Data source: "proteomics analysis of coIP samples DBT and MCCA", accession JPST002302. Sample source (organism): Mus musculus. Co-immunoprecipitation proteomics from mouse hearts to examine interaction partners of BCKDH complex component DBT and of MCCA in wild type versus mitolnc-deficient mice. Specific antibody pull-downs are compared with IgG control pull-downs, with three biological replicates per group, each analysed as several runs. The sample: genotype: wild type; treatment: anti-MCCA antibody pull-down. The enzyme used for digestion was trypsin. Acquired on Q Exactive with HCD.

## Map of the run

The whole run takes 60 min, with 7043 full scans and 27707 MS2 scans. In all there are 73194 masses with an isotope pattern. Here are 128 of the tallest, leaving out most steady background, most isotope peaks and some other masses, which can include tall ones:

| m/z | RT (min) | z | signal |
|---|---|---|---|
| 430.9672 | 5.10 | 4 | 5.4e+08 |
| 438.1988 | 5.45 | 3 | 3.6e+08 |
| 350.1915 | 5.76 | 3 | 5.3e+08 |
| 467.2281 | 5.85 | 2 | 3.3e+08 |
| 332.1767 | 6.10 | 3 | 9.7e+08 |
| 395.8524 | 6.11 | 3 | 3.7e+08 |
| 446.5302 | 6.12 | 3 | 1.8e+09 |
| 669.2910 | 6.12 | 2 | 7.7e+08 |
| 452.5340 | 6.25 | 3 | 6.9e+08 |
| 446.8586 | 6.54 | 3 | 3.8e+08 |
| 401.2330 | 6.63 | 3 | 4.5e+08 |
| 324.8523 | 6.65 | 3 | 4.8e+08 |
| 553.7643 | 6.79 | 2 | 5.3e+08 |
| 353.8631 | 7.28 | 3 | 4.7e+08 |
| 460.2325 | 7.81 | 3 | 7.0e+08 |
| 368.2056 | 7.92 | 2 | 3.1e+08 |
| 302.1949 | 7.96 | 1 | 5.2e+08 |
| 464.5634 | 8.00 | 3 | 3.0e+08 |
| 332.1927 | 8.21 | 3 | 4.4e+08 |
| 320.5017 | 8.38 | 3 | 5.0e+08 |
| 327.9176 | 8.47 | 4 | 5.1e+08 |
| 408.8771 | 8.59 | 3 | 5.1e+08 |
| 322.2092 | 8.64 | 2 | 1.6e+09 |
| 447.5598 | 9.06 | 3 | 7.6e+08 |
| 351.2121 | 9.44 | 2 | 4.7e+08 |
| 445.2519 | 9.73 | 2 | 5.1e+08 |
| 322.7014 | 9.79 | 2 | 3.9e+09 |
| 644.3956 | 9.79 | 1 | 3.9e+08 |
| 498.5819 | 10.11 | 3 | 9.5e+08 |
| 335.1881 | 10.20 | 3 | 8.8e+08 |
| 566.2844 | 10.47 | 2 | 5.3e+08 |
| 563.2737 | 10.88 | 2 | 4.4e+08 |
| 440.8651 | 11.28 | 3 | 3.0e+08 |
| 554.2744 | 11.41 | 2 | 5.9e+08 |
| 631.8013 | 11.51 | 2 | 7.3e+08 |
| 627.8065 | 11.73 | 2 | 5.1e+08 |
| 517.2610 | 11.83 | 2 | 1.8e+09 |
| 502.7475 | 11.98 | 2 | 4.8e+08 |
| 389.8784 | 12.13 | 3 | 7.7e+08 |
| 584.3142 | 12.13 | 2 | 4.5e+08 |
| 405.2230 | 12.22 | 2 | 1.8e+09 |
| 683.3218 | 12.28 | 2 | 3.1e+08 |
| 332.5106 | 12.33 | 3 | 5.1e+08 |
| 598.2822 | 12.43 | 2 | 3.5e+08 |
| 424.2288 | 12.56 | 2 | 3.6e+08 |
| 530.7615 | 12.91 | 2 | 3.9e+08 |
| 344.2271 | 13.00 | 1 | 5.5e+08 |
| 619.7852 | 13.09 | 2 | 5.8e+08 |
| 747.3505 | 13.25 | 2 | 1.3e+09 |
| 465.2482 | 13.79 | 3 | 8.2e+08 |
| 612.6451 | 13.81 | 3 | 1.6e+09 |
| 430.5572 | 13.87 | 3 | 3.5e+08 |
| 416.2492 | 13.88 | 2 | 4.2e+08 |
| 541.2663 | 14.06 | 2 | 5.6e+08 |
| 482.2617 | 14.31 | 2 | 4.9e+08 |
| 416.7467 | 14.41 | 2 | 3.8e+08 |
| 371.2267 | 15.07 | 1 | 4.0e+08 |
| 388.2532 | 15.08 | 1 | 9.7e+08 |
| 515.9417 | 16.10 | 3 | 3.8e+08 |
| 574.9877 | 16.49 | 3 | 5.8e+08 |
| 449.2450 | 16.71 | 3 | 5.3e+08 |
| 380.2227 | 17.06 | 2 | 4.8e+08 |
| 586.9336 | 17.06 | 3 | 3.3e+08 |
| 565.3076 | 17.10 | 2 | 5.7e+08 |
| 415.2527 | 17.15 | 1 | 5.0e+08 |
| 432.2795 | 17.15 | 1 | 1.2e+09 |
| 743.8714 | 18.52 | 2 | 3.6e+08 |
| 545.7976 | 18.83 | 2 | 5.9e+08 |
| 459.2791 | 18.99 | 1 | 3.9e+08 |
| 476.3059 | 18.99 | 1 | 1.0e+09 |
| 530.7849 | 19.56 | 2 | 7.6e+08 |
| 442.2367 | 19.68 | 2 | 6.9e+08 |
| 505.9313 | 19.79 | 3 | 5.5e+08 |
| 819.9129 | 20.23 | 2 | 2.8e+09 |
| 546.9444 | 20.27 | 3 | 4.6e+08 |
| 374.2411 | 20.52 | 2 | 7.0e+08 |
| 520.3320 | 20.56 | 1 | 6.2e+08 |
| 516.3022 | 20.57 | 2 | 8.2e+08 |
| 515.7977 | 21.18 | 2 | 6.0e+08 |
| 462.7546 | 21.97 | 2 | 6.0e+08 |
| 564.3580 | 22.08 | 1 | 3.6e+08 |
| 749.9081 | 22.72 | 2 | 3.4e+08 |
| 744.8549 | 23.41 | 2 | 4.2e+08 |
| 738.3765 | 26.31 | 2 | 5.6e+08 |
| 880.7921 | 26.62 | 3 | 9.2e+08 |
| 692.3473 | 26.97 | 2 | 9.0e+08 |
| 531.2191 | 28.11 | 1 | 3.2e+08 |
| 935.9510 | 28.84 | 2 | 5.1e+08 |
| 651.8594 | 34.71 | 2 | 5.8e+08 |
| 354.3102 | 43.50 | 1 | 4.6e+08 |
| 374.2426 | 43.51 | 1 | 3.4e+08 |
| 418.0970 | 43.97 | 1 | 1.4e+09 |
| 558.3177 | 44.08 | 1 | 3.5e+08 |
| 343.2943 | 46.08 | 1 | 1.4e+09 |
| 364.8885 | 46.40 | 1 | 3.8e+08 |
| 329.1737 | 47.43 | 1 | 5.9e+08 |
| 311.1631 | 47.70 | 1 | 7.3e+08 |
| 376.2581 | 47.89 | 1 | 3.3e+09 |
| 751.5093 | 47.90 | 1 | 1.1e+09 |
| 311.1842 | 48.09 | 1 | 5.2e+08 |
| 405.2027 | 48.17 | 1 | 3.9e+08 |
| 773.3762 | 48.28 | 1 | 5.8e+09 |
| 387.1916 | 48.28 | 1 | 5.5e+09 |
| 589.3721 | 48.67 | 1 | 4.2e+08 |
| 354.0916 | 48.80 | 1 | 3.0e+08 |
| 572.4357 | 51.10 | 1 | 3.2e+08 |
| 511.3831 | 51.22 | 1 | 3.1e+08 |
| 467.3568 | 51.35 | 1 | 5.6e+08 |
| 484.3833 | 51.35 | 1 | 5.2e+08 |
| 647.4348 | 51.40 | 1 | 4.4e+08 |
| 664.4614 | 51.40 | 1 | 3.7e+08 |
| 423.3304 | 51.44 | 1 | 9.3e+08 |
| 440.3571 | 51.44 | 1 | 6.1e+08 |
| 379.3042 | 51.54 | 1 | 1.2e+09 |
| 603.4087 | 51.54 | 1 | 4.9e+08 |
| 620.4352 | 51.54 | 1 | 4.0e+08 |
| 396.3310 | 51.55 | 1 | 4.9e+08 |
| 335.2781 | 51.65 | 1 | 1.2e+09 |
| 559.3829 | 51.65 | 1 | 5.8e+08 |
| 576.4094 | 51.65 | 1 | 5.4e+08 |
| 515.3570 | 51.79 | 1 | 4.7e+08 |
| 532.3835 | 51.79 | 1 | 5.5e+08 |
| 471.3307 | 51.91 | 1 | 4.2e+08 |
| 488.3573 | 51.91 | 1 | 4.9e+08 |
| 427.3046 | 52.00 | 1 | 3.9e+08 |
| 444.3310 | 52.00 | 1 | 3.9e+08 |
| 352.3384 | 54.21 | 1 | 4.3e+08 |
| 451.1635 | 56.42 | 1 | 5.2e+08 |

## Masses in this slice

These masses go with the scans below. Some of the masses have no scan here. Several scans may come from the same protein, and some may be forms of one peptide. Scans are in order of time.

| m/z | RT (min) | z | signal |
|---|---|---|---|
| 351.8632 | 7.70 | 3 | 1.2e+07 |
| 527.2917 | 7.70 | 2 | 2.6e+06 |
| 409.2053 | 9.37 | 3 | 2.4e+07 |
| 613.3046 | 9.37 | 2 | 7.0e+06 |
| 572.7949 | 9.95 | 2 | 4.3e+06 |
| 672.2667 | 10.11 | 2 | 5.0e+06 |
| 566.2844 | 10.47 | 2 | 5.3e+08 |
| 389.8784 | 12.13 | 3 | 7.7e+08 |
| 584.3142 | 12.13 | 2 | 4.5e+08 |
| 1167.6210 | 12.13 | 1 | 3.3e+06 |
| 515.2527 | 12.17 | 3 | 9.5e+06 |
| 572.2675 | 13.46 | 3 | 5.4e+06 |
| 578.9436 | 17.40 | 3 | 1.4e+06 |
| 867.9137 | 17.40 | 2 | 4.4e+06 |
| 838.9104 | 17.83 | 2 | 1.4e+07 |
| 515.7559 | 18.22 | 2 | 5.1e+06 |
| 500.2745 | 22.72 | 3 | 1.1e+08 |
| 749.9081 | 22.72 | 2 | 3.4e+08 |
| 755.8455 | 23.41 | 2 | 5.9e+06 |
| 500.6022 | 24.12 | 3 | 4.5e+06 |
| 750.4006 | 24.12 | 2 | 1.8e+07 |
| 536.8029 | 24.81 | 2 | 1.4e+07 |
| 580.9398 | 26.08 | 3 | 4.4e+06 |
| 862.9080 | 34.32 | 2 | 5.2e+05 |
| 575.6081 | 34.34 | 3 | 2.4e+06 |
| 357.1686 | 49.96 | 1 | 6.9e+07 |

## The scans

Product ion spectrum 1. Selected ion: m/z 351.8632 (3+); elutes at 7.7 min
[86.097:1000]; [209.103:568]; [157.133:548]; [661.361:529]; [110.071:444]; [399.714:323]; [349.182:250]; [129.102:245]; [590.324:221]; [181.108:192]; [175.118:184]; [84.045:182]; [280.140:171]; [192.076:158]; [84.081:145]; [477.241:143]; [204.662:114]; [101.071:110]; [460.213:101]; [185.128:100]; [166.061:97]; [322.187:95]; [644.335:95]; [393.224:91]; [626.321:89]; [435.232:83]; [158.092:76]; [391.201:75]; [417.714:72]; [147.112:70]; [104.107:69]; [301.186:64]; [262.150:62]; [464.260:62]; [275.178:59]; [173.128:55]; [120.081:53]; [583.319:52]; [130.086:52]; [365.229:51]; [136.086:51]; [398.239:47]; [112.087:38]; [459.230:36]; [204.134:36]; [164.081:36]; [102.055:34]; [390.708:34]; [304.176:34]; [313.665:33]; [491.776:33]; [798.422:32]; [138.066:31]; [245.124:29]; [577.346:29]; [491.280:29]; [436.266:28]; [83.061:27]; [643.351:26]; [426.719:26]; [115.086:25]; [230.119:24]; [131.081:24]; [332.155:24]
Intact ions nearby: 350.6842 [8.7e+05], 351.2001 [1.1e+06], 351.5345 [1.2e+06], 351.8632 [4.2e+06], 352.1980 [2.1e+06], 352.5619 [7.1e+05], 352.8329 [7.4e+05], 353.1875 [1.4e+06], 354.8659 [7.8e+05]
Likeliest peptide: ALAHALQSSR (confidence 99%)
Annotated peaks:
y1: 175.118
y2: 262.150
y3: 349.182
y4: 477.241
y5: 590.324
y6: 661.361
y7: 798.422
y7^2: 399.714
y8^2: 435.232
y9^2: 491.776
b2: 185.128
b4: 393.224
b5: 464.260
b6: 577.346
y1-NH3: 158.092
y2-NH3: 245.124
y3-NH3: 332.155
y4-H2O: 459.230
y4-NH3: 460.213
y4-H2O^2: 230.119
y6-H2O: 643.351
y6-NH3: 644.335
y7-H2O^2: 390.708
y7-NH3^2: 391.201
y8-NH3^2: 426.719
a2: 157.133
a4: 365.229
a5: 436.266
int(AH-CO): 181.108
int(AH): 209.103
int(AHA): 280.140
int(LAH): 322.187
imm. Q-NH3: 84.045
imm. L/I: 86.097
imm. Q: 101.071
imm. H: 110.071
imm. R-NH3: 112.087

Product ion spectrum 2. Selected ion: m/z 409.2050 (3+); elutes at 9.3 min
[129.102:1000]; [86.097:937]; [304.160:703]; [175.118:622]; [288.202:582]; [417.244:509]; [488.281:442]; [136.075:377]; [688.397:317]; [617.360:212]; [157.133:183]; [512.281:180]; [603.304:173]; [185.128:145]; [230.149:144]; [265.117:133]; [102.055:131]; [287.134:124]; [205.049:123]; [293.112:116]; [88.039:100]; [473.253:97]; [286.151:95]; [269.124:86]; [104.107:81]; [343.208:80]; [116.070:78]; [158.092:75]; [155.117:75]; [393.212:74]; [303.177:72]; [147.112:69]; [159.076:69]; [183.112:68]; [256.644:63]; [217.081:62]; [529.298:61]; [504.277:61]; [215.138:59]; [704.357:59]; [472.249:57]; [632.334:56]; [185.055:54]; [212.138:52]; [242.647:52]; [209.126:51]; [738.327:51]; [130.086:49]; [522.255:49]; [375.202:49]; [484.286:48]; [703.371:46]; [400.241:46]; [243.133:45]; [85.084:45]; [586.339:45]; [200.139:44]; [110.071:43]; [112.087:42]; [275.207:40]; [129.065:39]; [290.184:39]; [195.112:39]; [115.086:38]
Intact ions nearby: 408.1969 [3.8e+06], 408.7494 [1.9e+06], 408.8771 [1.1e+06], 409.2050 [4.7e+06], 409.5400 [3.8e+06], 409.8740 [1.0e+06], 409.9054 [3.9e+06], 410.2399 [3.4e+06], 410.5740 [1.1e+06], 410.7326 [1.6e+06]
Likeliest peptide: TKYETDAIQ[+0.9840]R (confidence 98%)
Annotated peaks:
y1: 175.118
y2: 304.160
y3: 417.244
y3^2: 209.126
y4: 488.281
y5: 603.304
y6: 704.357
b2: 230.149
b3: 393.212
b4: 522.255
b6: 738.327
y1-NH3: 158.092
y2-H2O: 286.151
y2-NH3: 287.134
b2-H2O: 212.138
b3-H2O: 375.202
int(AI-CO): 157.133
int(AI): 185.128
int(IQ[+0.9840]-CO): 215.138
int(TD): 217.081
int(IQ[+0.9840]): 243.133
int(YE-CO): 265.117
int(YE): 293.112
imm. L/I: 86.097
imm. D: 88.039
imm. E: 102.055
imm. R-NH3: 112.087
imm. Y: 136.075

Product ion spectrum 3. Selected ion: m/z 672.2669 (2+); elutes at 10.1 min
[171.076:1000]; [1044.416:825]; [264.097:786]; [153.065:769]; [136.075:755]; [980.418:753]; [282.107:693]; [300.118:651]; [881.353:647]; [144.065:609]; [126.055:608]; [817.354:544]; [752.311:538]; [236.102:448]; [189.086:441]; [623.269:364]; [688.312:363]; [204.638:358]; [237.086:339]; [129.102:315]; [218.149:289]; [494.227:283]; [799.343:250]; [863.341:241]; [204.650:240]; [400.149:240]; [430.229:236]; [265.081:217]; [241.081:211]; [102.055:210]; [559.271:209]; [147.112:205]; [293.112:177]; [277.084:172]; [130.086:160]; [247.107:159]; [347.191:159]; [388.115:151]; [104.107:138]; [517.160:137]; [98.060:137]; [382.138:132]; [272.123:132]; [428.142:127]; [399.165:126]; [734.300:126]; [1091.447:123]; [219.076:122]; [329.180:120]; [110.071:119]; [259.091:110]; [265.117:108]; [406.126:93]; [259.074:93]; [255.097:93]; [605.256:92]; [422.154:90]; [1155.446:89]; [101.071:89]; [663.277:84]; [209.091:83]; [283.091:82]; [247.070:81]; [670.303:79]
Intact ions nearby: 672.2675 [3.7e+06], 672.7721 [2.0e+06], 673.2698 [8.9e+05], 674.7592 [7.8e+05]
Likeliest peptide: [+42.0106]-EQYEEEM[+15.9949]EAK (confidence 90%)
Annotated peaks:
y1: 147.112
y2: 218.149
y3: 347.191
y4: 494.227
y5: 623.269
y6: 752.311
y7: 881.353
y8: 1044.416
b2: 300.118
y1-H2O: 129.102
y1-NH3: 130.086
y3-H2O: 329.180
y4-CH4SO: 430.229
y5-CH4SO: 559.271
y5-H2O: 605.256
y6-CH4SO: 688.312
y6-H2O: 734.300
y7-CH4SO: 817.354
y7-H2O: 863.341
y8-CH4SO: 980.418
y9-NH3: 1155.446
b2-H2O: 282.107
b2-NH3: 283.091
a1: 144.065
a2: 272.123
int(EEM[+15.9949]-H2O): 388.115
int(EEM[+15.9949]): 406.126
int(YEE): 422.154
imm. Q: 101.071
imm. E: 102.055
imm. Y: 136.075

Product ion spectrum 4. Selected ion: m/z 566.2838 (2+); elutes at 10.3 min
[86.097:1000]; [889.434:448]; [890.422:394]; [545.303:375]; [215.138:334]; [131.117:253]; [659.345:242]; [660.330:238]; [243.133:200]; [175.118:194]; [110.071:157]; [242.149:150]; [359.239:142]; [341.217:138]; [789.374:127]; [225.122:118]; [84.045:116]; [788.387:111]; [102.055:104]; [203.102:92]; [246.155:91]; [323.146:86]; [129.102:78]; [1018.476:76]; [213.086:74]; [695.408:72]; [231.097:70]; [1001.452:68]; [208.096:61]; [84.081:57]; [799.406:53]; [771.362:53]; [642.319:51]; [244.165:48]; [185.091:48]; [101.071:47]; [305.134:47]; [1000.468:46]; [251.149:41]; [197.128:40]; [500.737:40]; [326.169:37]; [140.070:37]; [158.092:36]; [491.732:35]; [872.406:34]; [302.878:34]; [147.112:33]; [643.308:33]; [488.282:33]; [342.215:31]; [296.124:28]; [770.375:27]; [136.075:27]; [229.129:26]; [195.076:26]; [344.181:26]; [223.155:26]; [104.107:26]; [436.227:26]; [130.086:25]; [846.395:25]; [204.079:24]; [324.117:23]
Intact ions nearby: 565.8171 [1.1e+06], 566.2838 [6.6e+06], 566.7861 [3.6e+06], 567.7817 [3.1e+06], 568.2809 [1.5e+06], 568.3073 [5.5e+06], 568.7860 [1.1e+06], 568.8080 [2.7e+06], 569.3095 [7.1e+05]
Likeliest peptide: LQ[+0.9840]TENGELAR (confidence 45%); or LQTEN[+0.9840]GELAR (confidence 45%)
Annotated peaks (first sequence):
y1: 175.118
y2: 246.155
y3: 359.239
y4: 488.282
y5: 545.303
y6: 659.345
y7: 788.387
y8: 889.434
y9: 1018.476
b2: 243.133
b3: 344.181
y1-NH3: 158.092
y2-NH3: 229.129
y3-NH3: 342.215
y6-NH3: 642.319
y7-H2O: 770.375
y7-NH3: 771.362
y8-NH3: 872.406
y9-H2O: 1000.468
y9-NH3: 1001.452
y9-H2O^2: 500.737
b2-H2O: 225.122
b3-H2O: 326.169
a2: 215.138
int(Q[+0.9840]T-CO): 203.102
int(Q[+0.9840]T-H2O): 213.086
int(Q[+0.9840]T): 231.097
imm. E-H2O: 84.045
imm. L/I: 86.097
imm. E: 102.055

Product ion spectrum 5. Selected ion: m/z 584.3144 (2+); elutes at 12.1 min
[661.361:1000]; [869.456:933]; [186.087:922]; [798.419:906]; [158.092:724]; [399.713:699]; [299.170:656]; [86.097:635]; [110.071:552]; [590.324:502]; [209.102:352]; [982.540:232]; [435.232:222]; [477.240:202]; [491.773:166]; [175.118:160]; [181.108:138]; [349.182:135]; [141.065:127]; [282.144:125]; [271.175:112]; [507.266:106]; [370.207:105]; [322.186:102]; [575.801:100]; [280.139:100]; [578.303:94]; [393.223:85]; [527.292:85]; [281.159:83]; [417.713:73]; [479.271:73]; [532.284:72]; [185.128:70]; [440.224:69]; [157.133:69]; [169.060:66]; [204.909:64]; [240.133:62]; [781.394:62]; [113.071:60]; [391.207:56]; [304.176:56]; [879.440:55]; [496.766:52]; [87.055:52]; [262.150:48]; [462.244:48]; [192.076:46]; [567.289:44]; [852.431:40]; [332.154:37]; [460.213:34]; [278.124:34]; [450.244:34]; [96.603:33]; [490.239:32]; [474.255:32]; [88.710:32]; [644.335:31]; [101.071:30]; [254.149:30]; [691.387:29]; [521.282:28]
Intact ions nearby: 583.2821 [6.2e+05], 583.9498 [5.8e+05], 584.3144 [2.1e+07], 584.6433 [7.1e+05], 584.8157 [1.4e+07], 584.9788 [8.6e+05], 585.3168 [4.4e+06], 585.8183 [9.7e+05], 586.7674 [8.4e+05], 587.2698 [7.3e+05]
Relative to scan 1, this peptide measures about 114.05 Da heavier. The peaks in common include that scan's y3, y4, y5, y6, y7, y7^2, y8^2 and y9^2. Moved by the same mass: that scan's b2 to 299.170 (b3 here), b4 to 507.266 (b5 here), b5 to 578.303 (b6 here), b6 to 691.387 (b7 here).
Likeliest peptide: NALAHALQSSR (confidence 99%)
Annotated peaks:
y1: 175.118
y2: 262.150
y3: 349.182
y4: 477.240
y5: 590.324
y6: 661.361
y7: 798.419
y7^2: 399.713
y8: 869.456
y8^2: 435.232
y9: 982.540
y9^2: 491.773
y10^2: 527.292
b2: 186.087
b3: 299.170
b4: 370.207
b5: 507.266
b6: 578.303
b7: 691.387
y3-NH3: 332.154
y4-NH3: 460.213
y6-NH3: 644.335
y7-NH3: 781.394
y8-NH3: 852.431
b2-NH3: 169.060
b3-H2O: 281.159
b3-NH3: 282.144
b5-NH3: 490.239
a1: 87.055
a2: 158.092
a3: 271.175
a5: 479.271
p-NH3^2: 575.801
int(AL-CO): 157.133
int(AH-CO): 181.108
int(AL): 185.128
int(AH): 209.102
int(AHA): 280.139
int(LAH): 322.186
int(ALAH): 393.223
int(HALQ): 450.244
imm. L/I: 86.097
imm. Q: 101.071
imm. H: 110.071

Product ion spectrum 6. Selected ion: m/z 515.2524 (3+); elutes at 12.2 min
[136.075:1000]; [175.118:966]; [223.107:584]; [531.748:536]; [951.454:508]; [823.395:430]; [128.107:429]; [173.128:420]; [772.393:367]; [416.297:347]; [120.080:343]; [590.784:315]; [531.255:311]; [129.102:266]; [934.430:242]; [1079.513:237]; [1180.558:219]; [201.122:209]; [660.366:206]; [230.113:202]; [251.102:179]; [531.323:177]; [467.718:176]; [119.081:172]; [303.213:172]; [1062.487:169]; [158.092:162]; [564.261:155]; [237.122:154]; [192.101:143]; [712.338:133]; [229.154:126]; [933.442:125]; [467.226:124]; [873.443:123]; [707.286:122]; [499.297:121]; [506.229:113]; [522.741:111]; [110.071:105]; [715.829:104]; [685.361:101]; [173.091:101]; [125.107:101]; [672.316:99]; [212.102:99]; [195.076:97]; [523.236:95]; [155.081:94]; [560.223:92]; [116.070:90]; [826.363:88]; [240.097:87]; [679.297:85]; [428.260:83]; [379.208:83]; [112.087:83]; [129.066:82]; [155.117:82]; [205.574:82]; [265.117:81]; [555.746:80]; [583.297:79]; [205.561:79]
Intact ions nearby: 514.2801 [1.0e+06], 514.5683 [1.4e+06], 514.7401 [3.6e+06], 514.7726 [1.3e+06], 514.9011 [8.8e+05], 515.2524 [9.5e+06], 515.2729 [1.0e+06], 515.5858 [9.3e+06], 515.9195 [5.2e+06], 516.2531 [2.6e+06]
Likeliest peptide: LSYTQQM[+31.9898]EDLKR (confidence 90%)
Annotated peaks:
y1: 175.118
y2: 303.213
y3: 416.297
y4: 531.323
y5: 660.366
y6: 823.395
y7: 951.454
y8: 1079.513
y9: 1180.558
y9^2: 590.784
y10^2: 672.316
y11^2: 715.829
b2: 201.122
y1-NH3: 158.092
y7-H2O: 933.442
y7-NH3: 934.430
y7-H2O^2: 467.226
y7-NH3^2: 467.718
y8-NH3: 1062.487
y8-H2O^2: 531.255
y8-NH3^2: 531.748
a2: 173.128
int(TQ-H2O): 212.102
int(SY-CO): 223.107
int(TQ): 230.113
int(YT-CO): 237.122
int(SY): 251.102
int(YT): 265.117
imm. R-NH3: 112.087
imm. Y: 136.075

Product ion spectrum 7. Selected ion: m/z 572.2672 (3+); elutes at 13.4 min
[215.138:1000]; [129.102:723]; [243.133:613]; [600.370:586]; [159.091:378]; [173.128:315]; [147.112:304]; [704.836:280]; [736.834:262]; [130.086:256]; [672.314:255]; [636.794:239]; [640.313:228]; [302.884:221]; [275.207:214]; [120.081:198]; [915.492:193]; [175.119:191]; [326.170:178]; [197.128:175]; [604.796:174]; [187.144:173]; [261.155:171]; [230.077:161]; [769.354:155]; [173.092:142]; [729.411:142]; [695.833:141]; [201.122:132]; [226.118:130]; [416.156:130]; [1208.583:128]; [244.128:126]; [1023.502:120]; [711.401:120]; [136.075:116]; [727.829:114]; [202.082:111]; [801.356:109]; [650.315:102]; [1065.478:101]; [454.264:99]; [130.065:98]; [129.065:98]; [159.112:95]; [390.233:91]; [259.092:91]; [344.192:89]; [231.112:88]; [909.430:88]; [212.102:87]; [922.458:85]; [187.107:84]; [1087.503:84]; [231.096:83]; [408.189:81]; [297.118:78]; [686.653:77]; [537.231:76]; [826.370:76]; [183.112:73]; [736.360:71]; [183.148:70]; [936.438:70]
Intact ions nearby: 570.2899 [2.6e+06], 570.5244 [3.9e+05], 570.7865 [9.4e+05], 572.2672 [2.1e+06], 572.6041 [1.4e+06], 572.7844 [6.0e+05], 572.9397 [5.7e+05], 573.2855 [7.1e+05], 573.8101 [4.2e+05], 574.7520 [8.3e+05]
Likeliest peptide: no confident match

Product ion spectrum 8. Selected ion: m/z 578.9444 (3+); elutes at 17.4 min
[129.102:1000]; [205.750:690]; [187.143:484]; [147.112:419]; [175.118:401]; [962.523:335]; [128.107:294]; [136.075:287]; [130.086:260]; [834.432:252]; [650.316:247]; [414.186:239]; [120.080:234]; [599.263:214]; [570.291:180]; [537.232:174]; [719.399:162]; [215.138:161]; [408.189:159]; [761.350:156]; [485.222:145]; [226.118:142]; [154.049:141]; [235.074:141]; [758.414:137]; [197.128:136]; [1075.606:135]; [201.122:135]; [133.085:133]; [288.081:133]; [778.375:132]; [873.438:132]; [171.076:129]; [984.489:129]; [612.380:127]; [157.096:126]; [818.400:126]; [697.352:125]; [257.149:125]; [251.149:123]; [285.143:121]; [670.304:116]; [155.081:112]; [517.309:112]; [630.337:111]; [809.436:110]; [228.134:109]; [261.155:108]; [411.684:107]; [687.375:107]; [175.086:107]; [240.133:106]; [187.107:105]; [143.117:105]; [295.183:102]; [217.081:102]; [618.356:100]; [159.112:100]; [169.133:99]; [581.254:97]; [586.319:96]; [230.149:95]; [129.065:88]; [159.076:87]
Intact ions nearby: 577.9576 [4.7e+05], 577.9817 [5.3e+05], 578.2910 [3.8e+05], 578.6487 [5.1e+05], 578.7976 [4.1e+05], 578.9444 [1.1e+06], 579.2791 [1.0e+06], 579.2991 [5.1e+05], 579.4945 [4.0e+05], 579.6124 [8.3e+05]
Likeliest peptide: [+42.0106]-LEEAGGATSVQIEM[+15.9949]NK (confidence 85%); or other (confidence 15%)
Annotated peaks:
y1: 147.112
y2: 261.155
y3: 408.189
y4: 537.232
y5: 650.316
y6: 778.375
b2: 285.143
b3: 414.186
b4: 485.222
b6: 599.263
b7: 670.304
y1-H2O: 129.102
y1-NH3: 130.086
y5-CH4SO: 586.319
y6-NH3: 761.350
b6-H2O: 581.254
a1: 128.107
a2: 257.149

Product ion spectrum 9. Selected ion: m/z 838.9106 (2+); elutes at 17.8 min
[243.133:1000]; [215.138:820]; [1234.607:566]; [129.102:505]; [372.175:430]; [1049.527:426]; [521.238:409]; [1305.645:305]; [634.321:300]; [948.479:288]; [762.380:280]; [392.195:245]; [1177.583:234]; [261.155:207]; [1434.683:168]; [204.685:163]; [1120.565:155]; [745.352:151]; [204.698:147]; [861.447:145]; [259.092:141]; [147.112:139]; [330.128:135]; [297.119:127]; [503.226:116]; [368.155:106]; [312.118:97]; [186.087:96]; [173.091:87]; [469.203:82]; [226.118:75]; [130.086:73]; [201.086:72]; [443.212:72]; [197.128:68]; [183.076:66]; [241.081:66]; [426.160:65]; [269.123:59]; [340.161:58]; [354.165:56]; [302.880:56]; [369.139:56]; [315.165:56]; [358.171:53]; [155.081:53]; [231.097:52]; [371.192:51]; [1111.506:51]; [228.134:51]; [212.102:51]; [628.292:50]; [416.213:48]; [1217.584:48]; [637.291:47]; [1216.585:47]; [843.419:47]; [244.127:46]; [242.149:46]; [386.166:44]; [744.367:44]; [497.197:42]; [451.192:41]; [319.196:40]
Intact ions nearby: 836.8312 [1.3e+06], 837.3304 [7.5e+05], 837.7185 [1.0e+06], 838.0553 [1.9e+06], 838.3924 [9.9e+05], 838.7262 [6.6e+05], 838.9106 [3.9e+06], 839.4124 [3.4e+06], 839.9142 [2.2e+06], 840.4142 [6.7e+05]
Likeliest peptide: LEEAGGATSVQIEMNK (confidence 99%)
Annotated peaks:
y1: 147.112
y2: 261.155
y3: 392.195
y4: 521.238
y5: 634.321
y6: 762.380
y7: 861.447
y8: 948.479
y9: 1049.527
y10: 1120.565
y11: 1177.583
y12: 1234.607
y13: 1305.645
y14: 1434.683
b2: 243.133
b3: 372.175
b4: 443.212
b7: 628.292
y1-H2O: 129.102
y1-NH3: 130.086
y2-NH3: 244.127
y4-H2O: 503.226
y6-H2O: 744.367
y6-NH3: 745.352
y12-H2O: 1216.585
y12-NH3: 1217.584
b3-H2O: 354.165
a2: 215.138
int(AT-H2O): 155.081
int(AT): 173.091
int(EA-H2O): 183.076
int(AGG): 186.087
int(EA): 201.086
int(VQ): 228.134
int(EE-CO): 231.097
int(EE-H2O): 241.081
int(QI): 242.149
int(EE): 259.092
int(EEA-H2O): 312.118
int(SVQ): 315.165
int(EEA): 330.128
int(QIE): 371.192
int(TSVQ): 416.213

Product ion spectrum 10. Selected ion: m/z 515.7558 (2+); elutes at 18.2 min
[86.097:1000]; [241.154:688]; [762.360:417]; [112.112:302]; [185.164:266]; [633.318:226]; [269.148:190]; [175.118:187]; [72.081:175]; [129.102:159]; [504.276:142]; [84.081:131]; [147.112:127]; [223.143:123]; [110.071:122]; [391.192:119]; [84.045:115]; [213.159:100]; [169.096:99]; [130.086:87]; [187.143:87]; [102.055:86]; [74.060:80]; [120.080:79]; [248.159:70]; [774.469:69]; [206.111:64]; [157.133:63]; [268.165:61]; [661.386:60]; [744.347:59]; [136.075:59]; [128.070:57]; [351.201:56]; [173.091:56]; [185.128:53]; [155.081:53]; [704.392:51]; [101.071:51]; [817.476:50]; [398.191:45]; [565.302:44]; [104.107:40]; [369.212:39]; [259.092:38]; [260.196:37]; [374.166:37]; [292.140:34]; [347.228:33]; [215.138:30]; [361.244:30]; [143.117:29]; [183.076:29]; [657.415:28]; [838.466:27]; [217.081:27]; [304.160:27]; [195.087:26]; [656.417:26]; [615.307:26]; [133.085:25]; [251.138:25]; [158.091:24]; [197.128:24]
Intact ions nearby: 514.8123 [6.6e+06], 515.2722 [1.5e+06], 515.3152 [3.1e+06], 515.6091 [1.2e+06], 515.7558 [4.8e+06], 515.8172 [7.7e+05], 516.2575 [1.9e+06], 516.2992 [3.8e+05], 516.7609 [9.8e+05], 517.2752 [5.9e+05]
Likeliest peptide: [+26.0157]-ELEEISER (confidence 45%); or [+26.0157]-ELEELSER (confidence 45%)
Annotated peaks (first sequence):
y1: 175.118
y2: 304.160
y3: 391.192
y4: 504.276
y5: 633.318
y6: 762.360
b2: 269.148
b3: 398.191
y1-NH3: 158.091
y3-NH3: 374.166
y5-H2O: 615.307
y6-H2O: 744.347
b2-H2O: 251.138
a1: 128.070
a2: 241.154
int(SE): 217.081
int(EE): 259.092
imm. E-H2O: 84.045
imm. L/I: 86.097
imm. E: 102.055

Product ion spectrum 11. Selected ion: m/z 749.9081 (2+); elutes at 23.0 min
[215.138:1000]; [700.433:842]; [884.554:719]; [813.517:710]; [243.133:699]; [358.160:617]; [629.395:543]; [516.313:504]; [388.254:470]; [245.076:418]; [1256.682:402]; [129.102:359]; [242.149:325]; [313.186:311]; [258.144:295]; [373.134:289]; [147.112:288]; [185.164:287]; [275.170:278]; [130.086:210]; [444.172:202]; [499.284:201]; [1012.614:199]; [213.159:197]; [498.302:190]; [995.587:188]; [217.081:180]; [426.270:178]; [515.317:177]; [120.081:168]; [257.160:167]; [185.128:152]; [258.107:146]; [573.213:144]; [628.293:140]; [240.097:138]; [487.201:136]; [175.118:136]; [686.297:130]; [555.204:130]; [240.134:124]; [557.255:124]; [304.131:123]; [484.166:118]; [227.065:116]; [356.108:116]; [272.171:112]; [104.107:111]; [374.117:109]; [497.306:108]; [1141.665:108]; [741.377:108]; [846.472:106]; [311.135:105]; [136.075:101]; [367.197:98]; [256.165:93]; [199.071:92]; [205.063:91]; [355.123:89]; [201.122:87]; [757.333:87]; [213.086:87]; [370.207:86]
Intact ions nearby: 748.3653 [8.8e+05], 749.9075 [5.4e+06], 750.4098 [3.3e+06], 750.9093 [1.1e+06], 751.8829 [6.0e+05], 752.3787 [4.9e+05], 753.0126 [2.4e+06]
Likeliest peptide: IEDEQALALQLQK (confidence 99%)
Annotated peaks:
y1: 147.112
y2: 275.170
y3: 388.254
y4: 516.313
y5: 629.395
y6: 700.433
y7: 813.517
y8: 884.554
y9: 1012.614
y11: 1256.682
b2: 243.133
b3: 358.160
b4: 487.201
b6: 686.297
y1-H2O: 129.102
y1-NH3: 130.086
y2-H2O: 257.160
y2-NH3: 258.144
y4-H2O: 498.302
y4-NH3: 499.284
y9-NH3: 995.587
a2: 215.138
int(AL): 185.128
int(ED-CO): 217.081
int(ED-H2O): 227.065
int(EQ-H2O): 240.097
int(LQ): 242.149
int(ED): 245.076
int(ALA): 256.165
int(EQ): 258.107
int(QAL): 313.186
int(DEQ-H2O): 355.123
int(EDE-H2O): 356.108
int(QLQ): 370.207
int(DEQ): 373.134
int(EDE): 374.117
int(LALQ): 426.270
int(DEQA): 444.172

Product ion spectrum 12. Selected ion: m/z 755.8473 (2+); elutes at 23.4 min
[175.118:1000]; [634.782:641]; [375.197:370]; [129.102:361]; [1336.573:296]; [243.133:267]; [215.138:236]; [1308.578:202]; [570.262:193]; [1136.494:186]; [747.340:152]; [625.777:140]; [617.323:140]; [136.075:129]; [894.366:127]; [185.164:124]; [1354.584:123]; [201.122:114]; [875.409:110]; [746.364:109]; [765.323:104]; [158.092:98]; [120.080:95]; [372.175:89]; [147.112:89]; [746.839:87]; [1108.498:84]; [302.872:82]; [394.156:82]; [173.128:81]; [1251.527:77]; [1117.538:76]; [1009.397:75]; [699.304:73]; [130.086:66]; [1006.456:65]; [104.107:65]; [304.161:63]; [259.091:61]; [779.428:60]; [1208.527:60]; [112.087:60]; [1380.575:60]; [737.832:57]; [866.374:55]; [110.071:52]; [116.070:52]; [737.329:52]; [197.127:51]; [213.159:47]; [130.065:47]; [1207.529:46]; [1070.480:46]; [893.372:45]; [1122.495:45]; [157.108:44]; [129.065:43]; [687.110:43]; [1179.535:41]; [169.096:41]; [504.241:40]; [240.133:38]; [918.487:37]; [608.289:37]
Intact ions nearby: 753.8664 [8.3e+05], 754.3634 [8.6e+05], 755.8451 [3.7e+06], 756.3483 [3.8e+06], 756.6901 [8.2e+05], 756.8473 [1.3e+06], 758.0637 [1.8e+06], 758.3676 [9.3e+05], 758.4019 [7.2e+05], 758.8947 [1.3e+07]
Likeliest peptide: none found

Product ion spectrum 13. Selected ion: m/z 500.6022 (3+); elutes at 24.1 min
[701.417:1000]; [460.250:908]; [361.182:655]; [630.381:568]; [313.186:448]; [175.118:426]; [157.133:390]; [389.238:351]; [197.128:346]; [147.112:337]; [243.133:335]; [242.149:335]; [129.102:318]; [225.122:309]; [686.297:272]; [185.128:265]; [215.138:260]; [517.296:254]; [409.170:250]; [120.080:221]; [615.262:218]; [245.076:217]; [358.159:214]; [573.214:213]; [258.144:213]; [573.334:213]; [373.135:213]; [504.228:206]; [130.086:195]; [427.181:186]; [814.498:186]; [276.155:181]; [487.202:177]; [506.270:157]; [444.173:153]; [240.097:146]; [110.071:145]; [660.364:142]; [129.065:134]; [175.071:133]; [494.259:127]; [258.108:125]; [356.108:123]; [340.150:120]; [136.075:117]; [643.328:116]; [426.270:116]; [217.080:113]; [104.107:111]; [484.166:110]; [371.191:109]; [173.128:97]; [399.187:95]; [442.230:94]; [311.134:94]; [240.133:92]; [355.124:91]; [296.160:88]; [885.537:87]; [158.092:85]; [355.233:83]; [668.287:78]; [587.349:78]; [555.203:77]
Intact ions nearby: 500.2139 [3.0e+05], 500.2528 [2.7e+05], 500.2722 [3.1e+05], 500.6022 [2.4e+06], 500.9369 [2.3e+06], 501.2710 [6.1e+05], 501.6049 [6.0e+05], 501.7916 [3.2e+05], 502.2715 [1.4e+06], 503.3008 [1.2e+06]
Against scan 11, this peptide measures about 0.98 Da heavier. Shared peaks include scan 11's b2, b3, b4, b6 and y1. Shifted by that mass: that scan's y2 to 276.155, y3 to 389.238, y4 to 517.296, y5 to 630.381, y6 to 701.417.
Likeliest peptide: IEDEQALALQLQ[+0.9840]K (confidence 99%)
Annotated peaks:
y1: 147.112
y2: 276.155
y3: 389.238
y4: 517.296
y5: 630.381
y6: 701.417
y7: 814.498
y8: 885.537
b2: 243.133
b3: 358.159
b4: 487.202
b5: 615.262
b6: 686.297
y1-H2O: 129.102
y1-NH3: 130.086
y2-H2O: 258.144
b2-H2O: 225.122
b3-H2O: 340.150
b6-H2O: 668.287
a2: 215.138
int(QAL): 313.186
int(DEQ-H2O): 355.124
int(LQL): 355.233
int(QLQ[+0.9840]): 371.191
int(DEQ): 373.135
int(LALQ): 426.270
int(EQAL): 442.230
int(DEQA): 444.173

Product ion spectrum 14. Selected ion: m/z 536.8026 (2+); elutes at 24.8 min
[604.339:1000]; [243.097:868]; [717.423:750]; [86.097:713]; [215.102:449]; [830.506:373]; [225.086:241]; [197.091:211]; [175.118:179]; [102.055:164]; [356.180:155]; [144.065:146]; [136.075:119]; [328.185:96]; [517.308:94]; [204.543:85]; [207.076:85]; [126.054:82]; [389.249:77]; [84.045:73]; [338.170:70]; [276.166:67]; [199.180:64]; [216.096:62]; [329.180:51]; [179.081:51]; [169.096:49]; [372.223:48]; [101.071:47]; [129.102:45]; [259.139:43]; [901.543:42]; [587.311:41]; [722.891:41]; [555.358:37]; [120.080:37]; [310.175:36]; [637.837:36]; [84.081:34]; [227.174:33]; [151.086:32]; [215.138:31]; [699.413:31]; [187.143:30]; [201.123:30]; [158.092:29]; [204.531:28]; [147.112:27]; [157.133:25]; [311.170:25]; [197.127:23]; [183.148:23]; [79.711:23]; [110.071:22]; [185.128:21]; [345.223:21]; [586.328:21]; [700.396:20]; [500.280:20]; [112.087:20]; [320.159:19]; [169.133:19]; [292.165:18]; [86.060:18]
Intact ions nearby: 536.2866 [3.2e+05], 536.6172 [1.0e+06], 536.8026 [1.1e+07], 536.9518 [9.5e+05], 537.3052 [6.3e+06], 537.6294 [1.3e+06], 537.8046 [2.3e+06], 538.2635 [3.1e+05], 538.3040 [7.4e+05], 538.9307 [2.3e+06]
Likeliest peptide: [+42.0106]-EALISQLTR (confidence 85%); or other (confidence 15%)
Annotated peaks:
y1: 175.118
y2: 276.166
y3: 389.249
y4: 517.308
y5: 604.339
y6: 717.423
y7: 830.506
y8: 901.543
b2: 243.097
b3: 356.180
y1-NH3: 158.092
y2-NH3: 259.139
y3-NH3: 372.223
y4-NH3: 500.280
y5-H2O: 586.328
y5-NH3: 587.311
y6-H2O: 699.413
y6-NH3: 700.396
b2-H2O: 225.086
b3-H2O: 338.170
a1: 144.065
a2: 215.102
a3: 328.185
int(AL-CO): 157.133
int(AL): 185.128
int(LT-CO): 187.143
int(LT-H2O): 197.127
int(LI-CO): 199.180
int(IS): 201.123
int(LT): 215.138
int(SQ): 216.096
int(LI): 227.174
int(ISQ-H2O): 311.170
int(ISQ): 329.180
imm. E-H2O: 84.045
imm. L/I: 86.097
imm. Q: 101.071
imm. E: 102.055
imm. R-NH3: 112.087

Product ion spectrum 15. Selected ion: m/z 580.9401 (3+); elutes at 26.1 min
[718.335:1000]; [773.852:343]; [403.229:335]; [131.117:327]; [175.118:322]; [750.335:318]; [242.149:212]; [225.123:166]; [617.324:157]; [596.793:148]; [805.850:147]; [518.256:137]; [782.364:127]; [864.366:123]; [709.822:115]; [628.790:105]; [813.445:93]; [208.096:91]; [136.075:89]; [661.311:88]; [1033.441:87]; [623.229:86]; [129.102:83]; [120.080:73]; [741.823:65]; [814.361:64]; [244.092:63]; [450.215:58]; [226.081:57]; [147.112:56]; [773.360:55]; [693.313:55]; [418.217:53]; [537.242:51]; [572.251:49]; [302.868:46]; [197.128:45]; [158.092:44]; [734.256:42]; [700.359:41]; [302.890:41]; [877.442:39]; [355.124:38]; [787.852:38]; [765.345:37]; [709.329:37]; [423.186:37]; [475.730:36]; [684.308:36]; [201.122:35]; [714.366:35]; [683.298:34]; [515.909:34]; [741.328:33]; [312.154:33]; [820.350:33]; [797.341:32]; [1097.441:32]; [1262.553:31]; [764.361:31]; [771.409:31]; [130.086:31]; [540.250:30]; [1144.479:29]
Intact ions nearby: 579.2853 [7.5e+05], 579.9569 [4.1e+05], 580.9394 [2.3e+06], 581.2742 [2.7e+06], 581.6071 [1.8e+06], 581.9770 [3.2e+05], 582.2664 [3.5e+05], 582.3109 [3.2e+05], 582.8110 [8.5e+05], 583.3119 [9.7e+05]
Likeliest peptide: LQNEIEDLM[+15.9949]VDVER plus a sodium ion in place of a proton (+21.982 Da), site not determined (confidence 90%)
Annotated peaks:
y1: 175.118
y3: 403.229
y4: 518.256
y5: 617.324
y6: 764.361
y7: 877.442
y9^2: 572.251
y10^2: 628.790
y11^2: 693.313
y12^2: 750.335
y13^2: 814.361
b2: 242.149
b7: 864.366
y1-NH3: 158.092
y6-CH4SO: 700.359
y7-CH4SO: 813.445
y9-CH4SO^2: 540.250
y10-CH4SO^2: 596.793
y11-CH4SO^2: 661.311
y11-H2O^2: 684.308
y12-CH4SO^2: 718.335
y12-H2O^2: 741.328
y12-NH3^2: 741.823
y13-CH4SO^2: 782.364
y13-NH3^2: 805.850
b2-NH3: 225.123

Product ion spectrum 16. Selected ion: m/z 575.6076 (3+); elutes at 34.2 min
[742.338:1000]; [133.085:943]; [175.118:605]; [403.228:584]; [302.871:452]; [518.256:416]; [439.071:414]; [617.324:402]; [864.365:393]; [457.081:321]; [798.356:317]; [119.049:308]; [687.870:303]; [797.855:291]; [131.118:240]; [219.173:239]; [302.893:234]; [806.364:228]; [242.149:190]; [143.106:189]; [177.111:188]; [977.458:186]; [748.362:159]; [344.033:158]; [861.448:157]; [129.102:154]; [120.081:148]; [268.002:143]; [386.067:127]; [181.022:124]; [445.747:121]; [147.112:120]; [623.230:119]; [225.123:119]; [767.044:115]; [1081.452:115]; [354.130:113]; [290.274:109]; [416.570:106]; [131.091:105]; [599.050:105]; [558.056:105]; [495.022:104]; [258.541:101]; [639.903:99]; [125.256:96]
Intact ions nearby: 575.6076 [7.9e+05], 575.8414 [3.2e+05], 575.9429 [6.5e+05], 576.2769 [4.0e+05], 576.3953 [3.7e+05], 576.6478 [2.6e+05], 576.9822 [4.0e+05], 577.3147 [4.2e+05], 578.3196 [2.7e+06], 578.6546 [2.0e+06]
Against scan 15, the neutral mass is about 16.00 Da lighter. Recurring here: that scan's b2, b7, y1, y3, y4 and y5. Moved by the same mass, divided by the ion's charge: scan 15's y6 to 748.362, y7 to 861.448, y12^2 to 742.338, y13^2 to 806.364.
Likeliest peptide: LQNEIEDLMVDVER, carrying a sodium ion in place of a proton (+21.982 Da) at an undetermined site (confidence 90%)
Annotated peaks:
y1: 175.118
y3: 403.228
y4: 518.256
y5: 617.324
y6: 748.362
y7: 861.448
y12^2: 742.338
y13^2: 806.364
b2: 242.149
b7: 864.365
b8: 977.458
y13-NH3^2: 797.855
b2-NH3: 225.123
y13-NH3^2 M+1: 798.356

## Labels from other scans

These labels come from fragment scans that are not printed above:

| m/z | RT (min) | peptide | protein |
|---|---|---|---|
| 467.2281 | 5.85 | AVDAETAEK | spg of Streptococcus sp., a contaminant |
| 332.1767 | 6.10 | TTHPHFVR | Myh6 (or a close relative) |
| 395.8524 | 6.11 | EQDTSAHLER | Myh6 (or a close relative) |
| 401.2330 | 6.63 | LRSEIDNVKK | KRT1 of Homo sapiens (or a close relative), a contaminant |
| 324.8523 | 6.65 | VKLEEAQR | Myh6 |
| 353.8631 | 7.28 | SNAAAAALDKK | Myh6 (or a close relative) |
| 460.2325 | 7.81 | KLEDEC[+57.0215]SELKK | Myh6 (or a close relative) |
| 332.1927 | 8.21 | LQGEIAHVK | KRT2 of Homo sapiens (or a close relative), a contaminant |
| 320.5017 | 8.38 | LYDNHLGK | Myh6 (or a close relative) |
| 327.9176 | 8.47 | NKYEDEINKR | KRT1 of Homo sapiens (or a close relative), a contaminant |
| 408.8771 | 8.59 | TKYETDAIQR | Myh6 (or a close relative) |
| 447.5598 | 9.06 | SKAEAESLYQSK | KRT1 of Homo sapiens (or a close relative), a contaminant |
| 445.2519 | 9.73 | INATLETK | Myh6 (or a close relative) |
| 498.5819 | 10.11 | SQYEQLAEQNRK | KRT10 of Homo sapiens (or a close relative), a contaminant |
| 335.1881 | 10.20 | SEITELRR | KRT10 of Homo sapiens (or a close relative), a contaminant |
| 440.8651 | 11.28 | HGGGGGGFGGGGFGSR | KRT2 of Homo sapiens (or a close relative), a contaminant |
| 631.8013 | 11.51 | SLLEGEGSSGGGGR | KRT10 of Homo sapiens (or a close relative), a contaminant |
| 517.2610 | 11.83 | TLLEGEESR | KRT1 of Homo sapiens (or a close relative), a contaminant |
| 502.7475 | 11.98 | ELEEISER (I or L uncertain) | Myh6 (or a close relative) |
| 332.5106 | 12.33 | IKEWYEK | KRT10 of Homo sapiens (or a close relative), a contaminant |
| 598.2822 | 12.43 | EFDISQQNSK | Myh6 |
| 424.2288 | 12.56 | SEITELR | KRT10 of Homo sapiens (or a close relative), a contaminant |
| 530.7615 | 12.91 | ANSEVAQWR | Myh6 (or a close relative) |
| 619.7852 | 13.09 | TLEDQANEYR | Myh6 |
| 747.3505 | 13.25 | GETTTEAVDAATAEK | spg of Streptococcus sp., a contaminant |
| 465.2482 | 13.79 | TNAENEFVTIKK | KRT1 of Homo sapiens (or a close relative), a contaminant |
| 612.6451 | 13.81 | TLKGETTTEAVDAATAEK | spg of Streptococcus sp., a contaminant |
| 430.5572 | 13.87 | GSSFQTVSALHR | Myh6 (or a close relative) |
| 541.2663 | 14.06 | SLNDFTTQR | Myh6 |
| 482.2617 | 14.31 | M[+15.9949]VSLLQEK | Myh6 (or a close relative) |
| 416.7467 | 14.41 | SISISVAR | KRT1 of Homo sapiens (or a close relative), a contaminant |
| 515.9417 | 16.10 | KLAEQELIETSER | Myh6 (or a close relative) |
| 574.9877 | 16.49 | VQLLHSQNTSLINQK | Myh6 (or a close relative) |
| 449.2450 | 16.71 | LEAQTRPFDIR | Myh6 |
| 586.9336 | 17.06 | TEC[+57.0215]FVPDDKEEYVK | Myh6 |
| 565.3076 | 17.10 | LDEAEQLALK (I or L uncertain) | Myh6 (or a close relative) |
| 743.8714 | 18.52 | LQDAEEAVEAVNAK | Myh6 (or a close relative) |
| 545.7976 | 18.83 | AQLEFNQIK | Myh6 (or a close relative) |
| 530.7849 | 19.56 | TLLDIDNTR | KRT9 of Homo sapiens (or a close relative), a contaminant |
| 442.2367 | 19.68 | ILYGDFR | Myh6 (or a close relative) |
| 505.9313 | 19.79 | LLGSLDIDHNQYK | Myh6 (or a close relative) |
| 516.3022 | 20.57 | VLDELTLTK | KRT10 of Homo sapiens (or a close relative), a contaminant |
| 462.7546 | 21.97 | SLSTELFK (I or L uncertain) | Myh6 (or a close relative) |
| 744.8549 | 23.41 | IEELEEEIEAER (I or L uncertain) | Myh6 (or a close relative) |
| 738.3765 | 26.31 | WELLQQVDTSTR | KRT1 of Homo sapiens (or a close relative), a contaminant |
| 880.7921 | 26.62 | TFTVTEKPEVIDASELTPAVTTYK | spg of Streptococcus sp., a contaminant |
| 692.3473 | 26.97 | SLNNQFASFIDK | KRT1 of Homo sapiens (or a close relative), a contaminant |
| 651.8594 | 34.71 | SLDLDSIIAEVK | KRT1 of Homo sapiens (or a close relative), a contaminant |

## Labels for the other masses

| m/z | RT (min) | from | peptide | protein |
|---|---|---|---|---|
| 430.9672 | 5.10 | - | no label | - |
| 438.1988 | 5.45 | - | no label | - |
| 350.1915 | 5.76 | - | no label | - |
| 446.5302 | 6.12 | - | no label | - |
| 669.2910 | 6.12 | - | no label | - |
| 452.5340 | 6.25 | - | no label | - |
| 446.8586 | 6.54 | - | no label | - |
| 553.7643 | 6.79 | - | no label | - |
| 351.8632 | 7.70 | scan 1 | ALAHALQSSR | Myh6 (or a close relative) |
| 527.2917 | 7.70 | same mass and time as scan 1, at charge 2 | ALAHALQSSR | Myh6 (or a close relative) |
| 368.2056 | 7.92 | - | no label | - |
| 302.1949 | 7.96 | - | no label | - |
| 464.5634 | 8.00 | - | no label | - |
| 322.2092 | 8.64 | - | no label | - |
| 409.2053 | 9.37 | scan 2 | TKYETDAIQ[+0.9840]R | Myh6 (or a close relative) |
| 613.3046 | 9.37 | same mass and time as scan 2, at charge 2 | TKYETDAIQ[+0.9840]R | Myh6 (or a close relative) |
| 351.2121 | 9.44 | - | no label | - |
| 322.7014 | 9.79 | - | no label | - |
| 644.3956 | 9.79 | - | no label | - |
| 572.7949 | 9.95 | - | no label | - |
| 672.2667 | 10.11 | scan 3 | [+42.0106]-EQYEEEM[+15.9949]EAK | Myh6 |
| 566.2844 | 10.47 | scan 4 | LQ[+0.9840]TENGELAR (site uncertain) | Myh6 |
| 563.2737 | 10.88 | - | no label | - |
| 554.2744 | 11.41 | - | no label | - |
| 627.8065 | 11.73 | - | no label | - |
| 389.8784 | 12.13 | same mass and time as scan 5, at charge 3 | NALAHALQSSR | Myh6 (or a close relative) |
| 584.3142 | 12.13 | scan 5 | NALAHALQSSR | Myh6 (or a close relative) |
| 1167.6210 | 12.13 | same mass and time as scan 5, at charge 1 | NALAHALQSSR | Myh6 (or a close relative) |
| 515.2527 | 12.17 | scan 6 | LSYTQQM[+31.9898]EDLKR | Myh6 |
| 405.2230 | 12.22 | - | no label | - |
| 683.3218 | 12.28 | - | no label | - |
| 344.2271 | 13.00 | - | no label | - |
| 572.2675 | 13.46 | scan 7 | no label | - |
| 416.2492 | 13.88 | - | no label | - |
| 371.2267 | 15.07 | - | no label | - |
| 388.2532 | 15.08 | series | likely an ethoxylated polymer, in a series 44.026 Da apart in neutral mass | - |
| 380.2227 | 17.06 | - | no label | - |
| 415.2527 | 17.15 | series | likely an ethoxylated polymer, in a series 44.026 Da apart in neutral mass | - |
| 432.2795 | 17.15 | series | likely an ethoxylated polymer, in a series 44.026 Da apart in neutral mass | - |
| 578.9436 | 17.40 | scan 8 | [+42.0106]-LEEAGGATSVQIEM[+15.9949]NK | Myh6 (or a close relative) |
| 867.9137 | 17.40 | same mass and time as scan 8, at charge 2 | [+42.0106]-LEEAGGATSVQIEM[+15.9949]NK | Myh6 (or a close relative) |
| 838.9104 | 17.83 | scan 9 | LEEAGGATSVQIEMNK | Myh6 (or a close relative) |
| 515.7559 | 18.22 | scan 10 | [+26.0157]-ELEEISER (I or L uncertain) | Myh6 (or a close relative) |
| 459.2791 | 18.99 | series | likely an ethoxylated polymer, in a series 44.026 Da apart in neutral mass | - |
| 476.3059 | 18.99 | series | likely an ethoxylated polymer, in a series 44.026 Da apart in neutral mass | - |
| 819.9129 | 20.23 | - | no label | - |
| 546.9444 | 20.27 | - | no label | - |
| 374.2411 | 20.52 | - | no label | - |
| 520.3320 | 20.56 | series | likely an ethoxylated polymer, in a series 44.026 Da apart in neutral mass | - |
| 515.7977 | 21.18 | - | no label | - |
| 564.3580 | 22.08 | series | likely an ethoxylated polymer, in a series 44.026 Da apart in neutral mass | - |
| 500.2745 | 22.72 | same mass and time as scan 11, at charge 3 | IEDEQALALQLQK | Myh6 |
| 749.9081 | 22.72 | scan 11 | IEDEQALALQLQK | Myh6 |
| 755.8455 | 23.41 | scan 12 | no label | - |
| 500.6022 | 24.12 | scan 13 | IEDEQALALQLQ[+0.9840]K | Myh6 |
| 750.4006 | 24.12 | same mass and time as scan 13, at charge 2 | IEDEQALALQLQ[+0.9840]K | Myh6 |
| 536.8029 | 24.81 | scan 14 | [+42.0106]-EALISQLTR | Myh6 (or a close relative) |
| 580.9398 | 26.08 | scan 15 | LQNEIEDLM[+15.9949]VDVER with a sodium ion in place of a proton (+21.982 Da) (unlocalised) | Myh6 (or a close relative) |
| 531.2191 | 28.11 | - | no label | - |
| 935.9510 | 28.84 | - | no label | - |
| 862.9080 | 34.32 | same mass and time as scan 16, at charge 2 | LQNEIEDLMVDVER with a sodium ion in place of a proton (+21.982 Da); the site is not settled | Myh6 (or a close relative) |
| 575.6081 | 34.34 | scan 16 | LQNEIEDLMVDVER + a sodium ion in place of a proton (+21.982 Da) (site open) | Myh6 (or a close relative) |
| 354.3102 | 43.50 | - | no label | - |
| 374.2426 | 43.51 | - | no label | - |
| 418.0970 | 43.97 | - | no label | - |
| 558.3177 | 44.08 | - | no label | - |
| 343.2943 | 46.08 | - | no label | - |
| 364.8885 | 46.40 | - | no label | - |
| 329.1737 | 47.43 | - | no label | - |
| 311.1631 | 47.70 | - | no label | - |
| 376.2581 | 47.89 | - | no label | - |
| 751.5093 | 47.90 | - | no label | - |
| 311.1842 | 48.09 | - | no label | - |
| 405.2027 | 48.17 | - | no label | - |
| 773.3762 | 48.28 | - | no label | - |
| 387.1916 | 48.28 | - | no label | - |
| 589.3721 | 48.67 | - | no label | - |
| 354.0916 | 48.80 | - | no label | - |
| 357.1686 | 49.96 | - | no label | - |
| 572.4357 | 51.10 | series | likely an ethoxylated polymer, in a series 44.026 Da apart in neutral mass | - |
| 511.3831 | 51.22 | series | likely an ethoxylated polymer, in a series 44.026 Da apart in neutral mass | - |
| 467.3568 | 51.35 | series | likely an ethoxylated polymer, in a series 44.026 Da apart in neutral mass | - |
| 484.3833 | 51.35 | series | likely an ethoxylated polymer, in a series 44.026 Da apart in neutral mass | - |
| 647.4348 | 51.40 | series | likely an ethoxylated polymer, in a series 44.026 Da apart in neutral mass | - |
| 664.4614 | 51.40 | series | likely an ethoxylated polymer, in a series 44.026 Da apart in neutral mass | - |
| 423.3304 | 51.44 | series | likely an ethoxylated polymer, in a series 44.026 Da apart in neutral mass | - |
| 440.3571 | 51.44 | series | likely an ethoxylated polymer, in a series 44.026 Da apart in neutral mass | - |
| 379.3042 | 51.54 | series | likely an ethoxylated polymer, in a series 44.026 Da apart in neutral mass | - |
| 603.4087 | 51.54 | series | likely an ethoxylated polymer, in a series 44.026 Da apart in neutral mass | - |
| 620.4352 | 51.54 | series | likely an ethoxylated polymer, in a series 44.026 Da apart in neutral mass | - |
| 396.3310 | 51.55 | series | likely an ethoxylated polymer, in a series 44.026 Da apart in neutral mass | - |
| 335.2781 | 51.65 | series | likely an ethoxylated polymer, in a series 44.026 Da apart in neutral mass | - |
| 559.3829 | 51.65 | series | likely an ethoxylated polymer, in a series 44.026 Da apart in neutral mass | - |
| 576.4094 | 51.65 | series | likely an ethoxylated polymer, in a series 44.026 Da apart in neutral mass | - |
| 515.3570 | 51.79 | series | likely an ethoxylated polymer, in a series 44.026 Da apart in neutral mass | - |
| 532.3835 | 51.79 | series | likely an ethoxylated polymer, in a series 44.026 Da apart in neutral mass | - |
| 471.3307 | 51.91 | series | likely an ethoxylated polymer, in a series 44.026 Da apart in neutral mass | - |
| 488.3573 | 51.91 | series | likely an ethoxylated polymer, in a series 44.026 Da apart in neutral mass | - |
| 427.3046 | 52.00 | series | likely an ethoxylated polymer, in a series 44.026 Da apart in neutral mass | - |
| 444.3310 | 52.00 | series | likely an ethoxylated polymer, in a series 44.026 Da apart in neutral mass | - |
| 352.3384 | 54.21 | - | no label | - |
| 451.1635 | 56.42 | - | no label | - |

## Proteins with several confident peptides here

- Scans 1, 2, 3, 4, 5, 6, 8, 9, 10, 11, 13, 14, 15 and 16: 11 peptides of Myosin-6 (Myh6, Q02566). These scans cover residues 1096-1108, 1144-1167, 1282-1291, 1297-1305, 1308-1319, 1329-1339, 1347-1356, 1375-1384 and 1423-1436 of its 1938 residues. 7 of the peptides could also come from a close relative.